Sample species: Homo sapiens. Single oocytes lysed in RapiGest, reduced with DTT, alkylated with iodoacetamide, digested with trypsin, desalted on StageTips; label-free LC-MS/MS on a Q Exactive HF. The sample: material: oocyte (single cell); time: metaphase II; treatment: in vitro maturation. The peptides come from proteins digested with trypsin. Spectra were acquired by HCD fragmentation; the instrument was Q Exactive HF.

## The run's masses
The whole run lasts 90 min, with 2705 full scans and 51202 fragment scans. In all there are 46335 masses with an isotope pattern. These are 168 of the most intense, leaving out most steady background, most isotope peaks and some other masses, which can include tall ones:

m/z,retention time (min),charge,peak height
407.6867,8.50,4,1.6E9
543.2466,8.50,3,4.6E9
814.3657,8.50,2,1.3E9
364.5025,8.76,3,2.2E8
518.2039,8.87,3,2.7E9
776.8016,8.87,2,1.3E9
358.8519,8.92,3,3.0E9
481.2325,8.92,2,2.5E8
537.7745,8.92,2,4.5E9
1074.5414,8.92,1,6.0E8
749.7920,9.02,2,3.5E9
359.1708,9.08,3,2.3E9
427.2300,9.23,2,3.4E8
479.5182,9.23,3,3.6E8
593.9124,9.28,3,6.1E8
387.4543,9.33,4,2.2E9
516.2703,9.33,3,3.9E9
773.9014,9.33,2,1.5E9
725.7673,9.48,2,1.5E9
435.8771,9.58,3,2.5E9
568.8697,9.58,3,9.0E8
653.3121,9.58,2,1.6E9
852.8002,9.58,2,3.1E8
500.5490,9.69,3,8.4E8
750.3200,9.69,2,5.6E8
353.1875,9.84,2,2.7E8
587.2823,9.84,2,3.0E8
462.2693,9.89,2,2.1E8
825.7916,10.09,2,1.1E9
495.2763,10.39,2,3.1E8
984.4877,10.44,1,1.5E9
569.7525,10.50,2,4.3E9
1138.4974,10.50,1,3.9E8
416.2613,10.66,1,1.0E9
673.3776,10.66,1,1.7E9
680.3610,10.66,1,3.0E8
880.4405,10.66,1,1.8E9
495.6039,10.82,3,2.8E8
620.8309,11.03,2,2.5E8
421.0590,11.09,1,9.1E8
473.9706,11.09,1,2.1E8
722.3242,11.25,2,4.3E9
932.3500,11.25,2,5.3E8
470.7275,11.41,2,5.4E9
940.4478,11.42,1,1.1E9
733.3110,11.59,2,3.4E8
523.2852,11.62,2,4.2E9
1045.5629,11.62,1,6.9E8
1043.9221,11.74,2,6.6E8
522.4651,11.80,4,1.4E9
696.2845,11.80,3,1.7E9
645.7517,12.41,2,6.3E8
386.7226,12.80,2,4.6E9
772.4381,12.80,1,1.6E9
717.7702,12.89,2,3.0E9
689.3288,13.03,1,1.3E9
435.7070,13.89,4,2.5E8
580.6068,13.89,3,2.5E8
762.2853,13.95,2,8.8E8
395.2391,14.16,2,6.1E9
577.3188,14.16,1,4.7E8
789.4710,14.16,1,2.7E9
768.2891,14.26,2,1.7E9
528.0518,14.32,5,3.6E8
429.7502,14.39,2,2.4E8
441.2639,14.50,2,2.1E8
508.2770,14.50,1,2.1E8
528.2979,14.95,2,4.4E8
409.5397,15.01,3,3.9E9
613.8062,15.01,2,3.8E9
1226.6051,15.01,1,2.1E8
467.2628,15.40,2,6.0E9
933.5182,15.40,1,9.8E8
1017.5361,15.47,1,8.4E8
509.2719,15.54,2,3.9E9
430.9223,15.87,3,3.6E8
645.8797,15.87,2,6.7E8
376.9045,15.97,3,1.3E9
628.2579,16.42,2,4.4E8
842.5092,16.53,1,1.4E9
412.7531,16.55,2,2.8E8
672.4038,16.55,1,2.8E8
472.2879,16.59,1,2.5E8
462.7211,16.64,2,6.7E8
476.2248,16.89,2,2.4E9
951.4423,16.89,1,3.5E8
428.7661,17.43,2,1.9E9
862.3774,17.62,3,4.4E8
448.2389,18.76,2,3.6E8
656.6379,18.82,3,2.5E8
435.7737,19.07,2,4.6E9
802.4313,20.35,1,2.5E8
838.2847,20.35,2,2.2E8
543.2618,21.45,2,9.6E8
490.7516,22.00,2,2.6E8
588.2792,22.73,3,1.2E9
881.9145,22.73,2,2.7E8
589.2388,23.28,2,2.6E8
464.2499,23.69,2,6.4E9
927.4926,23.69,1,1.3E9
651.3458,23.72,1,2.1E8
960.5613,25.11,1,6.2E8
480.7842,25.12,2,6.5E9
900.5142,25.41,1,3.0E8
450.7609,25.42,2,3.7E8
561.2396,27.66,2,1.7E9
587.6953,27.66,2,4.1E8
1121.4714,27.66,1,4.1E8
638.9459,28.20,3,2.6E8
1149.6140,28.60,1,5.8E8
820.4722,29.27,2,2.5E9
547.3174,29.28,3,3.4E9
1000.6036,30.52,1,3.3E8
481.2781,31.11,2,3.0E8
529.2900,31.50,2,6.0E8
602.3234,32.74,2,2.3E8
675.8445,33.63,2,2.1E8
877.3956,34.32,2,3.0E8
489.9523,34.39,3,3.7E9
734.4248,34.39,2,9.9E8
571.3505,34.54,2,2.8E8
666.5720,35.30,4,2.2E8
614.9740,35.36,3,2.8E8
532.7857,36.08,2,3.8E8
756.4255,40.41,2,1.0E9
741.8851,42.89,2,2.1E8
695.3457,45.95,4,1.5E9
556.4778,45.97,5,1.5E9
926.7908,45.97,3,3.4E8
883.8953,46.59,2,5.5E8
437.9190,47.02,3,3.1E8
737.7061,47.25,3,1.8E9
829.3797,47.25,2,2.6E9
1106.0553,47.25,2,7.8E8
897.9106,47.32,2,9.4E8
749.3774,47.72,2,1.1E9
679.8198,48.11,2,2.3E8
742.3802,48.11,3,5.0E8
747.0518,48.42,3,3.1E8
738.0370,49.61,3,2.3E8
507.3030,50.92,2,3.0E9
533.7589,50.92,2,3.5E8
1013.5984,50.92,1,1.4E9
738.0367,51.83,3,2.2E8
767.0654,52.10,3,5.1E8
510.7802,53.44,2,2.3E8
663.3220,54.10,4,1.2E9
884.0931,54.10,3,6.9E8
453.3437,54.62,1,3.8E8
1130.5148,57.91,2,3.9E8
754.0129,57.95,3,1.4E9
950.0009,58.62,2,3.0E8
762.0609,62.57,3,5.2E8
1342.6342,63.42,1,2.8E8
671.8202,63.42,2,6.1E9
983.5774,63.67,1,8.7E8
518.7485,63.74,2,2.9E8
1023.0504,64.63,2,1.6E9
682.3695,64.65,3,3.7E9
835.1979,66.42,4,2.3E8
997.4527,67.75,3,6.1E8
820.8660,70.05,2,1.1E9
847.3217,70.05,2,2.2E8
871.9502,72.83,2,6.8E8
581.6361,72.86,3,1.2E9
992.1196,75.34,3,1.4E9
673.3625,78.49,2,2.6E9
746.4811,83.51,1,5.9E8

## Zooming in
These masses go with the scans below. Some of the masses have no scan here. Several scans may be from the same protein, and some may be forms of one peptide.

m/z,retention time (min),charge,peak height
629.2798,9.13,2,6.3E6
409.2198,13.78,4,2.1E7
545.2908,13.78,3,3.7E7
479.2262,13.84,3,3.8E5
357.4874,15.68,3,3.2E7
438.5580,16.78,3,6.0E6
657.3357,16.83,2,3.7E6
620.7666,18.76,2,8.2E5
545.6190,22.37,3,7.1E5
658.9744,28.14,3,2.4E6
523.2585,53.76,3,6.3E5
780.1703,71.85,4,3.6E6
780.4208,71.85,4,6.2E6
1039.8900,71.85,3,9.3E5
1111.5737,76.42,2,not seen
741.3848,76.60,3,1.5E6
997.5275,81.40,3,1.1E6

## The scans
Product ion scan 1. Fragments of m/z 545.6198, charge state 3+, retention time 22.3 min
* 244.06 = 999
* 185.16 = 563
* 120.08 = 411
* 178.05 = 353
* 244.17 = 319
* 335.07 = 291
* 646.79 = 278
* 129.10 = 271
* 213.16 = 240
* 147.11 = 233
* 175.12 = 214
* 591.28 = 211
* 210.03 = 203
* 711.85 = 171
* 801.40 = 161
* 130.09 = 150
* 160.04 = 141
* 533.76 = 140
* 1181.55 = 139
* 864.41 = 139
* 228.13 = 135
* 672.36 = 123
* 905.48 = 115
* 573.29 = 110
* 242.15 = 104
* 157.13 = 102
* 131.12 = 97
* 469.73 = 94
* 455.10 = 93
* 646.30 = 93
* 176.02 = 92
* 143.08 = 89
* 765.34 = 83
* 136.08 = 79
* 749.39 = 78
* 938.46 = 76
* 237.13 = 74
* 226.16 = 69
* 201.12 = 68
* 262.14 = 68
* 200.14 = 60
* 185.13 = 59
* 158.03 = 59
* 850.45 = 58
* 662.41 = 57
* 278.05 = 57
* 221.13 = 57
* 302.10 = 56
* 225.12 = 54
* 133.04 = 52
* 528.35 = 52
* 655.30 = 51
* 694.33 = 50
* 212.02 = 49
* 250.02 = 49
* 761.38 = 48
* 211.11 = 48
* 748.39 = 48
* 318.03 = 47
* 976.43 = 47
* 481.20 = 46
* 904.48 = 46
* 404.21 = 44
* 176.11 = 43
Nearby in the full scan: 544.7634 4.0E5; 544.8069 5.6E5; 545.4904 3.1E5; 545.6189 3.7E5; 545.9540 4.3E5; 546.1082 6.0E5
Best match: IVLQN[Deamidated]GAHEVFNHR
Confidence: very strong, 99%
Peak labels: {"y1+ +R": 175.12, "y4+ +FNH": 573.29, "y5+ +V": 672.36, "y6+ +E": 801.40, "y7+ +H": 938.46, "y7++": 469.73, "y9++ +GA": 533.76, "y10+ +N[Deamidated]": 1181.55, "y10++": 591.28, "y11++ +Q": 655.30, "y12++ +L": 711.85, "y13++ +V": 761.38, "b2+ +IV": 213.16, "y11-H2O++": 646.30, "y11-NH3++": 646.79, "a2+": 185.16, "immonium F": 120.08}

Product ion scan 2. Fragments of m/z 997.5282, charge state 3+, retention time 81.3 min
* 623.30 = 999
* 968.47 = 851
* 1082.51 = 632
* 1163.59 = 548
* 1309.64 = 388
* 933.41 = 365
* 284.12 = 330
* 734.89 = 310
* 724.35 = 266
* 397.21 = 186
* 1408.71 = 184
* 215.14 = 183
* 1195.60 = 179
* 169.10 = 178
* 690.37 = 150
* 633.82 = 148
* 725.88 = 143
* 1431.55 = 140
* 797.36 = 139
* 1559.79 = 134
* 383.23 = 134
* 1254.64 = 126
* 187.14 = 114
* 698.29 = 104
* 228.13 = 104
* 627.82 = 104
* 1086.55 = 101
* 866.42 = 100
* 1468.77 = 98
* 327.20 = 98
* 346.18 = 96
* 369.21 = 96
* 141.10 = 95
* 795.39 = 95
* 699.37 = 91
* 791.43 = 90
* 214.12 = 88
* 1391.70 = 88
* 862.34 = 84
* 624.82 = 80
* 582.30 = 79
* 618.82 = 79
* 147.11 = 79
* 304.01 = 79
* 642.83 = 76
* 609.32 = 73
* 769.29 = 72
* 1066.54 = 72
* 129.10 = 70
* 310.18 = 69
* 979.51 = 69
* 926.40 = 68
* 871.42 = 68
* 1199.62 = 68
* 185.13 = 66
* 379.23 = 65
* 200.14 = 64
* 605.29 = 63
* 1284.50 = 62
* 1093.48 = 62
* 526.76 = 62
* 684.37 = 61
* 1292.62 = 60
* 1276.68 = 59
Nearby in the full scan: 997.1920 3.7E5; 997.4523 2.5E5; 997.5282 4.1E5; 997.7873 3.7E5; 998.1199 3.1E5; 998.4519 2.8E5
Best match: LTPAPLKDEMTSLALVNINPFTPESYK selected as M+1
Confidence: very strong, 99%
Peak labels: {"y1+ +K": 147.11, "y2+ +Y": 310.18, "y3+ +S": 397.21, "y5+ +PE": 623.30, "y6+ +T": 724.35, "y7+ +F": 871.42, "y8+ +P": 968.47, "y9+ +N": 1082.51, "y10+ +I": 1195.60, "y11+ +N": 1309.64, "y12+ +V": 1408.71, "b2+ +LT": 215.14, "b4+ +PA": 383.23, "b12++": 642.83, "b13++ +L": 699.37, "b14+ +A": 1468.77, "b14++": 734.89, "b15++ +L": 791.43, "y1-H2O+": 129.10, "y5-H2O+": 605.29, "y11-NH3+": 1292.62, "b12-H2O++": 633.82, "b13-H2O++": 690.37, "b14-H2O++": 725.88, "a2+": 187.14, "internal-PA-CO": 141.10, "internal-PA": 169.10, "internal-LA": 185.13, "internal-NI-CO": 200.14, "internal-VN": 214.12, "internal-NI": 228.13, "internal-LVN": 327.20, "internal-PFT": 346.18, "internal-PAPL": 379.23}

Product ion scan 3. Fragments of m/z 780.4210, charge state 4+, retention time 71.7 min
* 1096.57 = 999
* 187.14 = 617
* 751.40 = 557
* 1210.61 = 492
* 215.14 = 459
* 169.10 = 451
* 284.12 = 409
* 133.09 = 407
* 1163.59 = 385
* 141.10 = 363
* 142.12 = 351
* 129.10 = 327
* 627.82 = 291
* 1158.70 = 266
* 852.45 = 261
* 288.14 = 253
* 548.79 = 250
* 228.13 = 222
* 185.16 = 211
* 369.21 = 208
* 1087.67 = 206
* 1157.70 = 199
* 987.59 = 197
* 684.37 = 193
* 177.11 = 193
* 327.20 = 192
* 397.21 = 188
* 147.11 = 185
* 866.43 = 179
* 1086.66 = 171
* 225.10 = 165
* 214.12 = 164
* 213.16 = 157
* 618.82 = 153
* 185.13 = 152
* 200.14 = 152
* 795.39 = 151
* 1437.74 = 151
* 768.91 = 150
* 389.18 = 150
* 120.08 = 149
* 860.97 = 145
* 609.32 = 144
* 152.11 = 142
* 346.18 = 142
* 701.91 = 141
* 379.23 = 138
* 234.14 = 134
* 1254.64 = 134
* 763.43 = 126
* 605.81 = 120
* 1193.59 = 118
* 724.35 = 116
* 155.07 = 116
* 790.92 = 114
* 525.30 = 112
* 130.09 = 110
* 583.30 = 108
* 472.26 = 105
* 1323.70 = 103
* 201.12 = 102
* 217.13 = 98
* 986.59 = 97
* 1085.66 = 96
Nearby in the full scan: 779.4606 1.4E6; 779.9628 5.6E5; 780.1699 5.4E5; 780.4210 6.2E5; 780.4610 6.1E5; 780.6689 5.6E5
Best match: LTPAPLKDEMTSLALVNINPFTPESYKK selected as M+1
Confidence: strong, 90%
Peak labels: {"y1+ +K": 147.11, "y4+ +SYK": 525.30, "y6+ +PE": 751.40, "y7+ +T": 852.45, "y10+ +NPF": 1210.61, "y10++": 605.81, "y11+ +I": 1323.70, "y12+ +N": 1437.74, "y13++ +V": 768.91, "y15++ +AL": 860.97, "b2+ +LT": 215.14, "b10+": 1096.57, "b10++": 548.79, "y1-H2O+": 129.10, "y1-NH3+": 130.09, "y10-NH3+": 1193.59, "y22-NH3++": 1254.64, "a2+": 187.14, "internal-LVN": 327.20, "internal-PFT": 346.18, "internal-PAPL": 379.23, "immonium F": 120.08}

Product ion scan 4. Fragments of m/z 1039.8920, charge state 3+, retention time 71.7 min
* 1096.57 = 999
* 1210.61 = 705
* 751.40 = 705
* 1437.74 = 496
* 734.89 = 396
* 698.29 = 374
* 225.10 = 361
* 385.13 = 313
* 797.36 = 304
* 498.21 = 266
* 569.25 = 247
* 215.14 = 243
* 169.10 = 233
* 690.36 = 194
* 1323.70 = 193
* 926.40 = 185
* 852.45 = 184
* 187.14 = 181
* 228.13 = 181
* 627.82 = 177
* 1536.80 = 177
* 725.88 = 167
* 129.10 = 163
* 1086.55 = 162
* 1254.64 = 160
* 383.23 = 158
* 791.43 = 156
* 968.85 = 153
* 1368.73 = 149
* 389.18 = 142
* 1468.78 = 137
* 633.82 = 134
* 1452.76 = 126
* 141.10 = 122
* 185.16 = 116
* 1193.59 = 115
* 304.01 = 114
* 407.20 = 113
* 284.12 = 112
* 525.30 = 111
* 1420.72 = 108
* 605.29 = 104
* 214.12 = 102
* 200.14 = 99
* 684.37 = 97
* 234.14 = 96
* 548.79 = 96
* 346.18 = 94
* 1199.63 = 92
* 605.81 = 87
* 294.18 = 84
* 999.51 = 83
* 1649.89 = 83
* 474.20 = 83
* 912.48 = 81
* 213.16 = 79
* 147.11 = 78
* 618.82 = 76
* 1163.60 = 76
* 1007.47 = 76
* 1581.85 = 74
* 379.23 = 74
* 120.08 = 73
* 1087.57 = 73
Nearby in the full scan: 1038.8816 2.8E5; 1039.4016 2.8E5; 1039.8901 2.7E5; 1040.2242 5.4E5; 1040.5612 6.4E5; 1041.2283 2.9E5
Best match: LTPAPLKDEMTSLALVNINPFTPESYKK
Confidence: strong, 90%
Peak labels: {"y1+ +K": 147.11, "y4+ +SYK": 525.30, "y6+ +PE": 751.40, "y7+ +T": 852.45, "y8+ +F": 999.51, "y10+ +NP": 1210.61, "y10++": 605.81, "y11+ +I": 1323.70, "y12+ +N": 1437.74, "y13+ +V": 1536.80, "y14+ +L": 1649.89, "b2+ +LT": 215.14, "b4+ +PA": 383.23, "b10+": 1096.57, "b10++": 548.79, "b14+": 1468.78, "b14++": 734.89, "b15+ +L": 1581.85, "b15++": 791.43, "y1-H2O+": 129.10, "y10-NH3+": 1193.59, "y12-NH3+": 1420.72, "y22-NH3++": 1254.64, "b3-H2O+": 294.18, "b12-H2O++": 633.82, "b13-H2O++": 690.36, "b14-H2O++": 725.88, "a2+": 187.14, "internal-PA-CO": 141.10, "internal-PA": 169.10, "internal-LV-CO": 185.16, "internal-NI-CO": 200.14, "internal-LV": 213.16, "internal-VN": 214.12, "internal-NI": 228.13, "internal-PFT": 346.18, "internal-PAPL": 379.23, "internal-PESYK": 605.29, "immonium F": 120.08}

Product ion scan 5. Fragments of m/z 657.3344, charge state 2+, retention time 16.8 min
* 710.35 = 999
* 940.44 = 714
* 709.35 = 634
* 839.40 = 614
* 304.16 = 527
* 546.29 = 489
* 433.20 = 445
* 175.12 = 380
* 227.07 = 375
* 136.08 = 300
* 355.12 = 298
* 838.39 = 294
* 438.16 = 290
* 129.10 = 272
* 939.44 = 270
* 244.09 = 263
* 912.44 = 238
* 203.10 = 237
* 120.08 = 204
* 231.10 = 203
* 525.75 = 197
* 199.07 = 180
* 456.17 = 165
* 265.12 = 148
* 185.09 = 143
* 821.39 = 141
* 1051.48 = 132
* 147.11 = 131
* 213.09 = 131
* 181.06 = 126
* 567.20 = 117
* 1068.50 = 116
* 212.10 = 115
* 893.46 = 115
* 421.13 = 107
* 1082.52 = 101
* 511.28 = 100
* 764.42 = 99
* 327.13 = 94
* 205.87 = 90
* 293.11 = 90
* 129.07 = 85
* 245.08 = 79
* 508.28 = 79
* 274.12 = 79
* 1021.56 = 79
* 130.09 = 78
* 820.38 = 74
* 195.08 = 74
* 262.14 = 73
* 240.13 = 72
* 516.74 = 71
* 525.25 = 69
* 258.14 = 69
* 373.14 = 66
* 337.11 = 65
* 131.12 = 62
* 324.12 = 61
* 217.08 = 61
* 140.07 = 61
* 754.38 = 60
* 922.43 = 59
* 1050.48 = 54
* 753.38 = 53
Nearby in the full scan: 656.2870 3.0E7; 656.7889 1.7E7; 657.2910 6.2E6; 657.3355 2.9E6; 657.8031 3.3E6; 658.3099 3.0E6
Best match: YEKEFLEVEK
Confidence: strong, 90%
Peak labels: {"y1+ +K": 147.11, "y6+": 764.42, "y7+ +E": 893.46, "y8+ +K": 1021.56, "y8++": 511.28, "b2+ +YE": 293.11, "b7+": 939.44, "y1-H2O+": 129.10, "y1-NH3+": 130.09, "y2-H2O+": 258.14, "a2+": 265.12, "immonium F": 120.08, "immonium Y": 136.08}

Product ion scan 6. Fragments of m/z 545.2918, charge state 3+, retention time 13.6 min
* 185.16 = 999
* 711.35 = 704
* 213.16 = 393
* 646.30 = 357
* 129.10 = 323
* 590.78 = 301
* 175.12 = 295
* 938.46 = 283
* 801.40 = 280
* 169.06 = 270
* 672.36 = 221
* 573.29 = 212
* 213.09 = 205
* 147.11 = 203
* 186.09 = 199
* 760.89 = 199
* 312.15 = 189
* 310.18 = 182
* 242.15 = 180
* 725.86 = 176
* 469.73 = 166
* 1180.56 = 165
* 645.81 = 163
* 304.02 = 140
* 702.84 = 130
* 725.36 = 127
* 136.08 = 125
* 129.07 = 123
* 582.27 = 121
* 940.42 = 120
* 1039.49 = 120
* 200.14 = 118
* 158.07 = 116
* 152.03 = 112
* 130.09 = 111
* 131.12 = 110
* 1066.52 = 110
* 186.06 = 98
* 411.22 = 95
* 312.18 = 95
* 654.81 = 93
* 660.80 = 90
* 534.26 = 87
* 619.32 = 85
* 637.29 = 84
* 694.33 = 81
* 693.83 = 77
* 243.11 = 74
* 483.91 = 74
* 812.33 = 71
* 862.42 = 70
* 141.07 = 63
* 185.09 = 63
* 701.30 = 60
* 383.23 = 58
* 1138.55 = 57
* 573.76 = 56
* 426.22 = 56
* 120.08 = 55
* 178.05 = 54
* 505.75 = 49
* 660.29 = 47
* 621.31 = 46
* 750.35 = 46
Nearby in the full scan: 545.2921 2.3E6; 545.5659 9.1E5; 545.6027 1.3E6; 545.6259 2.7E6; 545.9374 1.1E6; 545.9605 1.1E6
Compared with scan 1, this peptide measures about 0.98 Da lighter. Shared peaks include that scan's b2+, y1+, y4+, y5+, y6+, y7+ and y7++. Moved by the same mass, divided by the ion's charge: scan 1's y10+ to 1180.56, y10++ to 590.78, y11++ to 654.81, y12++ to 711.35, y13++ to 760.89.
Best match: IVLQNGAHEVFNHR
Confidence: very strong, 99%
Peak labels: {"y1+ +R": 175.12, "y2+ +H": 312.18, "y3+ +N": 426.22, "y4+ +F": 573.29, "y5+ +V": 672.36, "y6+ +E": 801.40, "y7+ +H": 938.46, "y7++": 469.73, "y9+ +GA": 1066.52, "y10+ +N": 1180.56, "y10++": 590.78, "y11++ +Q": 654.81, "y12++ +L": 711.35, "y13++ +V": 760.89, "b2+ +IV": 213.16, "y10-NH3++": 582.27, "y11-H2O++": 645.81, "y11-NH3++": 646.30, "y12-NH3++": 702.84, "a2+": 185.16, "internal-GA": 129.07, "internal-LQ": 242.15, "internal-QN": 243.11, "immonium F": 120.08}
Looks chimeric with: GQPDVVVKEDEEYK, 3+, precursor 545.60. Ions: y1+ 147.11, b2+ 186.09, y2+ 310.18, y6+ 812.33, y7+ 940.42, y8+ 1039.49, y9+ 1138.55

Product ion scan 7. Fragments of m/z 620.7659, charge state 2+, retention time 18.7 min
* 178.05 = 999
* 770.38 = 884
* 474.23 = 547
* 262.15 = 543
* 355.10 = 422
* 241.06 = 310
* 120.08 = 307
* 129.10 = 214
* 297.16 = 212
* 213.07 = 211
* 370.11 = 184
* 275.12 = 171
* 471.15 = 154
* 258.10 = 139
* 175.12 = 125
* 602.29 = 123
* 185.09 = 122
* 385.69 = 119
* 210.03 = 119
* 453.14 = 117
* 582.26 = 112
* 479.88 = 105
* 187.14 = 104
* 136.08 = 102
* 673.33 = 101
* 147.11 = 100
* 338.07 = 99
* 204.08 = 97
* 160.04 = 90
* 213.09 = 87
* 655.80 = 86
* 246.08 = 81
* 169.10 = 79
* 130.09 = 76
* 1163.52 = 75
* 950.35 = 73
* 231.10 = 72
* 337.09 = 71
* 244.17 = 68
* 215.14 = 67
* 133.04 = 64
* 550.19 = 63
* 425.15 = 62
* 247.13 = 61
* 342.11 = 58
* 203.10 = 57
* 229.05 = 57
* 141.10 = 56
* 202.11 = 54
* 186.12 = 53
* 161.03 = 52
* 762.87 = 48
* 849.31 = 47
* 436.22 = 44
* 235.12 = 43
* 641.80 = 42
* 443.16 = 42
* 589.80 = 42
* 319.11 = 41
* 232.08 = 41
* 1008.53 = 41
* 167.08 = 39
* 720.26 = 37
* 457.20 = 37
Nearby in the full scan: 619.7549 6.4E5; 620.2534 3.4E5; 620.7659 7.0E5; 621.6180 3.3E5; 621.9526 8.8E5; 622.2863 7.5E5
Best match: C[Pyro-carbamidomethyl]PETPAQPDSR
Confidence: moderate, 75%
Peak labels: {"y1+ +R": 175.12, "y2+ +S": 262.15, "y4+ +PD": 474.23, "y5+ +Q": 602.29, "y6+ +A": 673.33, "y7+ +P": 770.38, "y7++": 385.69, "y8++ +T": 436.22, "b2+ +C[Pyro-carbamidomethyl]P": 241.06, "b3+ +E": 370.11, "b4+ +T": 471.15, "y4-NH3+": 457.20, "b4-H2O+": 453.14, "b5-H2O+": 550.19, "a2+": 213.07, "a3+": 342.11, "a4+": 443.16, "internal-PA-CO": 141.10, "internal-PA": 169.10, "internal-PD-CO": 185.09, "internal-ET-CO": 203.10, "internal-PD": 213.09, "internal-ET": 231.10, "internal-PAQ": 297.16}

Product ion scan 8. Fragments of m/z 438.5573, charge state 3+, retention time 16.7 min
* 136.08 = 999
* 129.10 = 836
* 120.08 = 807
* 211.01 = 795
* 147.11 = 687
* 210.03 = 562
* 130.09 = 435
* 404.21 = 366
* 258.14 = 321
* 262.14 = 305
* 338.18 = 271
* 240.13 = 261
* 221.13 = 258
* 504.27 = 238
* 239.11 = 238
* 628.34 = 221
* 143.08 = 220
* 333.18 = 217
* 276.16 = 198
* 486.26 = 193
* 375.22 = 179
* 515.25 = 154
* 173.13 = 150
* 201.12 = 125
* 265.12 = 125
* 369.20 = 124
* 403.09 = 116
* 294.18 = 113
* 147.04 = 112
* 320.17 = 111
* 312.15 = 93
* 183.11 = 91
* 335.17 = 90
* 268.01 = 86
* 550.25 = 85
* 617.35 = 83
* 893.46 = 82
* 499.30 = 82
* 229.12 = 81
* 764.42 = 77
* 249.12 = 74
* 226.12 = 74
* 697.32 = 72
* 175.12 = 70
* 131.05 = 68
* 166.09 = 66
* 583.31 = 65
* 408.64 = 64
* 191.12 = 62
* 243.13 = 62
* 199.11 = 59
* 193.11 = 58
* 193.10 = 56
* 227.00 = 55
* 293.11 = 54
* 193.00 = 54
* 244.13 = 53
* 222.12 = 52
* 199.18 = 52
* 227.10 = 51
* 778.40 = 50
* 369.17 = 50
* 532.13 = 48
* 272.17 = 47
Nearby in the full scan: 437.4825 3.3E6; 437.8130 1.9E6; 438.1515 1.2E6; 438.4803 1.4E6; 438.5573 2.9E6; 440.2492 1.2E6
The same neutral mass as scan 5, at another charge and at about the same time. Shared peaks include scan 5's b2+, y1+, y6+ and y7+.
Best match: YEKEFLEVEK
Confidence: strong, 90%
Peak labels: {"y1+ +K": 147.11, "y2+ +E": 276.16, "y3+ +V": 375.22, "y4+ +E": 504.27, "y5+ +L": 617.35, "y6+ +F": 764.42, "y7+ +E": 893.46, "b2+ +YE": 293.11, "b4+ +KE": 550.25, "b5+ +F": 697.32, "y1-H2O+": 129.10, "y1-NH3+": 130.09, "y2-H2O+": 258.14, "y4-H2O+": 486.26, "a2+": 265.12, "immonium F": 120.08, "immonium Y": 136.08}

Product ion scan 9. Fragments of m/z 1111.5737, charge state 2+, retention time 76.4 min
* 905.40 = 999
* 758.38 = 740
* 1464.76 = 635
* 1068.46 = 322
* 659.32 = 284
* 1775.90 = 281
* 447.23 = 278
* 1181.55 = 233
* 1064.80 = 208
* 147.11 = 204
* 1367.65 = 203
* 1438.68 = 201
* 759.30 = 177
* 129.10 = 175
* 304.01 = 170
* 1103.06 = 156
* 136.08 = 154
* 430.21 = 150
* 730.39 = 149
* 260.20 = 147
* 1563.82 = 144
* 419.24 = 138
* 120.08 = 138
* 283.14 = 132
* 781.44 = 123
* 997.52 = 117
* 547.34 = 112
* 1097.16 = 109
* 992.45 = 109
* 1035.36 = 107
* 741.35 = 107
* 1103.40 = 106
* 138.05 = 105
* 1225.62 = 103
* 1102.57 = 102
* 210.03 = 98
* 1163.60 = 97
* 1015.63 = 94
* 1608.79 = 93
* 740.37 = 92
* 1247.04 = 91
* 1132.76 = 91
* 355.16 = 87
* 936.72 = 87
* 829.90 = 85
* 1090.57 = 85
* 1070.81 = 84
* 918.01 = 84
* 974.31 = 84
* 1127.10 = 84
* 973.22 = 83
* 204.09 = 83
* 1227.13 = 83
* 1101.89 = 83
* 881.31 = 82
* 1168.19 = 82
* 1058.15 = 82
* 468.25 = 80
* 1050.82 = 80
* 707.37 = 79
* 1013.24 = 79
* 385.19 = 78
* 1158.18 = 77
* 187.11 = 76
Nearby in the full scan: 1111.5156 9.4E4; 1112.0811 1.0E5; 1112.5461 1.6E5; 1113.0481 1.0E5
Best match: KGNFPDVPQELSESFSSLLK
Confidence: strong, 90%
Peak labels: {"y1+ +K": 147.11, "y2+ +L": 260.20, "y5+ +SSL": 547.34, "y7+ +SF": 781.44, "y9+ +SE": 997.52, "y13+": 1464.76, "y14+ +V": 1563.82, "y16+ +PD": 1775.90, "b4+": 447.23, "b6+ +PD": 659.32, "b7+ +V": 758.38, "b11+": 1225.62, "y1-H2O+": 129.10, "b3-NH3+": 283.14, "b4-NH3+": 430.21, "b7-H2O+": 740.37, "b7-NH3+": 741.35, "b15-NH3++": 829.90, "a4+": 419.24, "a7+": 730.39, "precursor-H2O++": 1102.57, "precursor-NH3++": 1103.06, "internal-PQE": 355.16, "internal-PQEL": 468.25, "immonium F": 120.08}

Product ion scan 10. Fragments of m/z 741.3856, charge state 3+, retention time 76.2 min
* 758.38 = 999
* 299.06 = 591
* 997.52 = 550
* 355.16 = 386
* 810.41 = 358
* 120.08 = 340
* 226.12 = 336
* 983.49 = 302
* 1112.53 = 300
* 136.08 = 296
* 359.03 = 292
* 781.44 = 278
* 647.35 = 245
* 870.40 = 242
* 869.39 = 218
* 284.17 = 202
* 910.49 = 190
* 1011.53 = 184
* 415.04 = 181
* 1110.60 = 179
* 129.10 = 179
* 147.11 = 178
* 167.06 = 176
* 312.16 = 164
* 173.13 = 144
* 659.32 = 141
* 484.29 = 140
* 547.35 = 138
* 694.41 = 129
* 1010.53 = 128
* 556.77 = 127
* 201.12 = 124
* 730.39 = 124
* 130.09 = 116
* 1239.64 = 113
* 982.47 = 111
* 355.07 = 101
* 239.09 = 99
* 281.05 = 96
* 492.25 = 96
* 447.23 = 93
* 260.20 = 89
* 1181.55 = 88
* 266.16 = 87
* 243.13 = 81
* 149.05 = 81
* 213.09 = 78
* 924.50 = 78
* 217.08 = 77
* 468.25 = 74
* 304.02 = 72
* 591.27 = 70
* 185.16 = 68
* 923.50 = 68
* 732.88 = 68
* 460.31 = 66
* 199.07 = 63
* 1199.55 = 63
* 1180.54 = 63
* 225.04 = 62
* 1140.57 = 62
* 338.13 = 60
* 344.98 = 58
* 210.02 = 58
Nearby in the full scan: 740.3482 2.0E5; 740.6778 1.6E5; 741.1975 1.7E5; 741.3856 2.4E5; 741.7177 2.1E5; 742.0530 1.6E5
The same neutral mass as scan 9, at another charge and at about the same time. The peaks in common include that scan's b4+, b6+, b7+, y1+, y2+, y5+, y7+ and y9+.
Best match: KGNFPDVPQELSESFSSLLK
Confidence: very strong, 99%
Peak labels: {"y1+ +K": 147.11, "y2+ +L": 260.20, "y4+ +SL": 460.31, "y5+ +S": 547.35, "y6+ +F": 694.41, "y7+ +S": 781.44, "y8+ +E": 910.49, "y9+ +S": 997.52, "y10+ +L": 1110.60, "y11+ +E": 1239.64, "y13++ +PQ": 732.88, "b4+": 447.23, "b6+ +PD": 659.32, "b7+ +V": 758.38, "b9+ +PQ": 983.49, "b9++": 492.25, "b10+ +E": 1112.53, "b10++": 556.77, "y1-H2O+": 129.10, "y1-NH3+": 130.09, "a7+": 730.39, "internal-LS-CO": 173.13, "internal-SE-H2O": 199.07, "internal-LS": 201.12, "internal-PD": 213.09, "internal-SE": 217.08, "internal-PQ": 226.12, "internal-EL": 243.13, "internal-PDV": 312.16, "internal-PQE": 355.16, "internal-PQEL": 468.25, "immonium F": 120.08}

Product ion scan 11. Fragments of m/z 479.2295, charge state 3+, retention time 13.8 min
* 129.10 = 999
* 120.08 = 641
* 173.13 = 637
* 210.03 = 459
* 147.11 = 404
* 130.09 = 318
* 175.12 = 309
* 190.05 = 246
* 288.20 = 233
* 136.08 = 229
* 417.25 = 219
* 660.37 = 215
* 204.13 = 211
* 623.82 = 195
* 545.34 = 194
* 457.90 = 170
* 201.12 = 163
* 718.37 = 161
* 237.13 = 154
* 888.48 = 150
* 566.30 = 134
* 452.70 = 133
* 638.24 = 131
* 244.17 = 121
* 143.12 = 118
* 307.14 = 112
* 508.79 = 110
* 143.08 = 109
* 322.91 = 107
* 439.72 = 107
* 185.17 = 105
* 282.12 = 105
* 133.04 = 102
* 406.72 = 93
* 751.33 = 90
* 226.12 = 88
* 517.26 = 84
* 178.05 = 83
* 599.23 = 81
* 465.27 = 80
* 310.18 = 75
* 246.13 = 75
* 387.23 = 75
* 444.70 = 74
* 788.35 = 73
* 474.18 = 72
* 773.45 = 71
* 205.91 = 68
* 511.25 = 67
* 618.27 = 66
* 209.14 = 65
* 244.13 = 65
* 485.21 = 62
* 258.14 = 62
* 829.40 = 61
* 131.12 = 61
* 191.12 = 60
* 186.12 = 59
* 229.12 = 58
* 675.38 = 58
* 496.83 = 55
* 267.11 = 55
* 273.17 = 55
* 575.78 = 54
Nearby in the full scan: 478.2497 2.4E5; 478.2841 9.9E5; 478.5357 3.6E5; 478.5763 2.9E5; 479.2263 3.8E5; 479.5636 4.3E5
Best match: [Acetyl]-M[Oxidation]DDKDIDKELR
Confidence: very strong, 99%
Peak labels: {"y1+ +R": 175.12, "y2+ +L": 288.20, "y3+ +E": 417.25, "y4+ +K": 545.34, "y4++": 273.17, "y5+ +D": 660.37, "y6+ +I": 773.45, "y6++": 387.23, "y7+ +D": 888.48, "y8++ +K": 508.79, "y9++ +D": 566.30, "y10++ +D": 623.82, "b1+ +[Acetyl]-M[Oxidation]": 190.05, "b5-CH4SO+": 599.23, "precursor-CH4SO+++": 457.90, "internal-DDKD": 474.18}

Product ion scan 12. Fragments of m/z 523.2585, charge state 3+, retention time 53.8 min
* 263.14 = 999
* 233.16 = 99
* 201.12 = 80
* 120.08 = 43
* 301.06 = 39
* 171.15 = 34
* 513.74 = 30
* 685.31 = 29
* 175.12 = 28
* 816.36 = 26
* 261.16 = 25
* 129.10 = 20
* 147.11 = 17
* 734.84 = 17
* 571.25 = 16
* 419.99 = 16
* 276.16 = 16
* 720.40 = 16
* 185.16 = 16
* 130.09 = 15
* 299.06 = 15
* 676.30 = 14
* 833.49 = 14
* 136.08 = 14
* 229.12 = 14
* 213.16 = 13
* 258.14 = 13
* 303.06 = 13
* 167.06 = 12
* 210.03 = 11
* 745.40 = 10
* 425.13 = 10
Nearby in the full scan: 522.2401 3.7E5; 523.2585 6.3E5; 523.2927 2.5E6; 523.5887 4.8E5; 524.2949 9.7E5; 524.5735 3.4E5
Best match: VVLDDKDYFLFR plus a potassium ion in place of a proton (+37.956 Da), site not determined
Confidence: weak, 40%
Peak labels: {"y1+ +R": 175.12, "y5+": 745.40, "y7++ +KD[Cation:K]": 513.74, "y8++ +D": 571.25, "y10++ +LD": 685.31, "y11++ +V": 734.84, "y10-H2O++": 676.30, "a2+": 171.15, "immonium F": 120.08, "immonium Y": 136.08}

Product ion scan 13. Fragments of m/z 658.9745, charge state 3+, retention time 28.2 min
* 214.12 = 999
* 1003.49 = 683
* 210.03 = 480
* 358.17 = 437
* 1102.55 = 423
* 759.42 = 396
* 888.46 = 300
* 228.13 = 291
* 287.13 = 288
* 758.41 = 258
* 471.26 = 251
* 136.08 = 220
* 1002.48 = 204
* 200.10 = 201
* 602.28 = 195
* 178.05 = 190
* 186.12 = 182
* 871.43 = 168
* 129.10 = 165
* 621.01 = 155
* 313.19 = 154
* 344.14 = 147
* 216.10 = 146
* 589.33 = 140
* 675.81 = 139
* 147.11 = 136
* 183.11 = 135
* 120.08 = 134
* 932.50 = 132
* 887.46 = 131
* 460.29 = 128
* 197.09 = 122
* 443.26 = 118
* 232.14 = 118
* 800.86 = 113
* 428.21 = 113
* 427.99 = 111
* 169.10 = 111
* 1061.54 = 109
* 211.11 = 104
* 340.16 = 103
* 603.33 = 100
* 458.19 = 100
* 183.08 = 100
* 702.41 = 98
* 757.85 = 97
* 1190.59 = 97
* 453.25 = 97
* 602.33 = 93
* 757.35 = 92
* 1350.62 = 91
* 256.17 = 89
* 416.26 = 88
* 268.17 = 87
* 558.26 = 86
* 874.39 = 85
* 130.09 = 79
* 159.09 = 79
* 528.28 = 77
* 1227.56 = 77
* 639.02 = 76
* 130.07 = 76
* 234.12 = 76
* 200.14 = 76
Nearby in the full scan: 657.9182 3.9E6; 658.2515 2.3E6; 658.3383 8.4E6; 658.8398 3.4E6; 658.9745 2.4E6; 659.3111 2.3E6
Best match: LNFSYC[Carbamidomethyl]EETEIEGQKK
Confidence: very strong, 99%
Peak labels: {"y1+ +K": 147.11, "y4+ +GQK": 460.29, "y5+ +E": 589.33, "y6+ +I": 702.41, "y8+ +TE": 932.50, "y9+ +E": 1061.54, "y10+ +E": 1190.59, "y11+ +C[Carbamidomethyl]": 1350.62, "y11++": 675.81, "y12++ +Y": 757.35, "y13++ +S": 800.86, "y14++ +F": 874.39, "b2+ +LN": 228.13, "y1-H2O+": 129.10, "y1-NH3+": 130.09, "y4-NH3+": 443.26, "b2-NH3+": 211.11, "b3-NH3+": 358.17, "a2+": 200.14, "internal-IEGQ": 428.21, "immonium F": 120.08, "immonium Y": 136.08, "y12++ M+1": 757.85}

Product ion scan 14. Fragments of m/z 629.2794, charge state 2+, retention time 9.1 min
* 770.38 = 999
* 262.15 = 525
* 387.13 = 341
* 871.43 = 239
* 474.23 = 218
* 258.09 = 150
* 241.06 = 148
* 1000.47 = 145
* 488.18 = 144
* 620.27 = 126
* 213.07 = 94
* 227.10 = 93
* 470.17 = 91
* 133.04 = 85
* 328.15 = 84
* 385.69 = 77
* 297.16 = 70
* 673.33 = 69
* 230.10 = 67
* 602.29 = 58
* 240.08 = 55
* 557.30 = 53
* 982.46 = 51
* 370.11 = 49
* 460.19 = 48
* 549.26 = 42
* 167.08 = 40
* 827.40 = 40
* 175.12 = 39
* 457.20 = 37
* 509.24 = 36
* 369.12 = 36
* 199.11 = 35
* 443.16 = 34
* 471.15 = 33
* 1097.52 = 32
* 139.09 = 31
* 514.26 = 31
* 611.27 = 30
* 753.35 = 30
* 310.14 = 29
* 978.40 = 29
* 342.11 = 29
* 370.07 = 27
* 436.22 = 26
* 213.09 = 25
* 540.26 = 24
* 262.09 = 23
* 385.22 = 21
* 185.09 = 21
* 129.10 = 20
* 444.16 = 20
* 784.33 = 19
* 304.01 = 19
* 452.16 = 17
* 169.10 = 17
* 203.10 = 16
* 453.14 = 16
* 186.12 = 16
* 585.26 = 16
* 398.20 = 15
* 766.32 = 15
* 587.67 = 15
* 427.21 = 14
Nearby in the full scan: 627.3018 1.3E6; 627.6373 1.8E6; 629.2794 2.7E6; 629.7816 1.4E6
Best match: C[Carbamidomethyl]PETPAQPDSR
Confidence: very strong, 99%
Peak labels: {"y1+ +R": 175.12, "y2+ +S": 262.15, "y4+ +PD": 474.23, "y5+ +Q": 602.29, "y6+ +A": 673.33, "y7+ +P": 770.38, "y7++": 385.69, "y8+ +T": 871.43, "y8++": 436.22, "y9+ +E": 1000.47, "y10+ +P": 1097.52, "y10++": 549.26, "b2+ +C[Carbamidomethyl]P": 258.09, "b3+ +E": 387.13, "b4+ +T": 488.18, "b7+ +PAQ": 784.33, "y4-NH3+": 457.20, "y5-NH3+": 585.26, "y7-NH3+": 753.35, "y8-H2O++": 427.21, "y9-H2O+": 982.46, "y10-H2O++": 540.26, "b2-H2O+": 240.08, "b3-H2O+": 369.12, "b4-H2O+": 470.17, "b7-H2O+": 766.32, "b9-H2O+": 978.40, "a1+": 133.04, "a2+": 230.10, "a4+": 460.19, "precursor-H2O++": 620.27, "internal-PA": 169.10, "internal-PD-CO": 185.09, "internal-TP": 199.11, "internal-PD": 213.09, "internal-PE": 227.10, "internal-PAQ": 297.16, "internal-PET-H2O": 310.14, "internal-PET": 328.15, "internal-TPAQ": 398.20, "internal-PAQPD": 509.24}

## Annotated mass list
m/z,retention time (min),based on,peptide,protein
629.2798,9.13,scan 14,C[Carbamidomethyl]PETPAQPDSR,WEE2
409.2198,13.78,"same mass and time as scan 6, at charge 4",IVLQNGAHEVFNHR,CRYZ
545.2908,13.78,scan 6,IVLQNGAHEVFNHR,CRYZ
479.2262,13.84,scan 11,[Acetyl]-M[Oxidation]DDKDIDKELR,WEE2
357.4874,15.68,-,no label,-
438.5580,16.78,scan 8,YEKEFLEVEK,WEE2
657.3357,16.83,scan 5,YEKEFLEVEK,WEE2
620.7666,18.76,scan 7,C[Pyro-carbamidomethyl]PETPAQPDSR (uncertain),"WEE2, if the peptide is right"
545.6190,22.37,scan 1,IVLQN[Deamidated]GAHEVFNHR,CRYZ
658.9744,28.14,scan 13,LNFSYC[Carbamidomethyl]EETEIEGQKK,WEE2
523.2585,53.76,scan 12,VVLDDKDYFLFR with a potassium ion in place of a proton (+37.956 Da) (unlocalised) (only a guess),"HSPE1, if the peptide is right"
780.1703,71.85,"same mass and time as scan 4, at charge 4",LTPAPLKDEMTSLALVNINPFTPESYKK,WEE2
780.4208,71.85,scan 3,LTPAPLKDEMTSLALVNINPFTPESYKK selected as M+1,WEE2
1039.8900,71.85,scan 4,LTPAPLKDEMTSLALVNINPFTPESYKK,WEE2
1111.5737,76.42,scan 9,KGNFPDVPQELSESFSSLLK,WEE2
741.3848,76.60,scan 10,KGNFPDVPQELSESFSSLLK,WEE2
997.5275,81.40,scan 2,LTPAPLKDEMTSLALVNINPFTPESYK selected as M+1,WEE2

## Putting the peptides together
- Scans 2, 3, 4, 5, 8, 9, 10, 11, 13 and 14: 7 peptides of Wee1-like protein kinase 2 (WEE2, P0C1S8). These scans cover residues 1-11, 14-29, 91-101, 138-165, 208-217 and 445-464 of its 567 residues. Scan 7 may belong here too.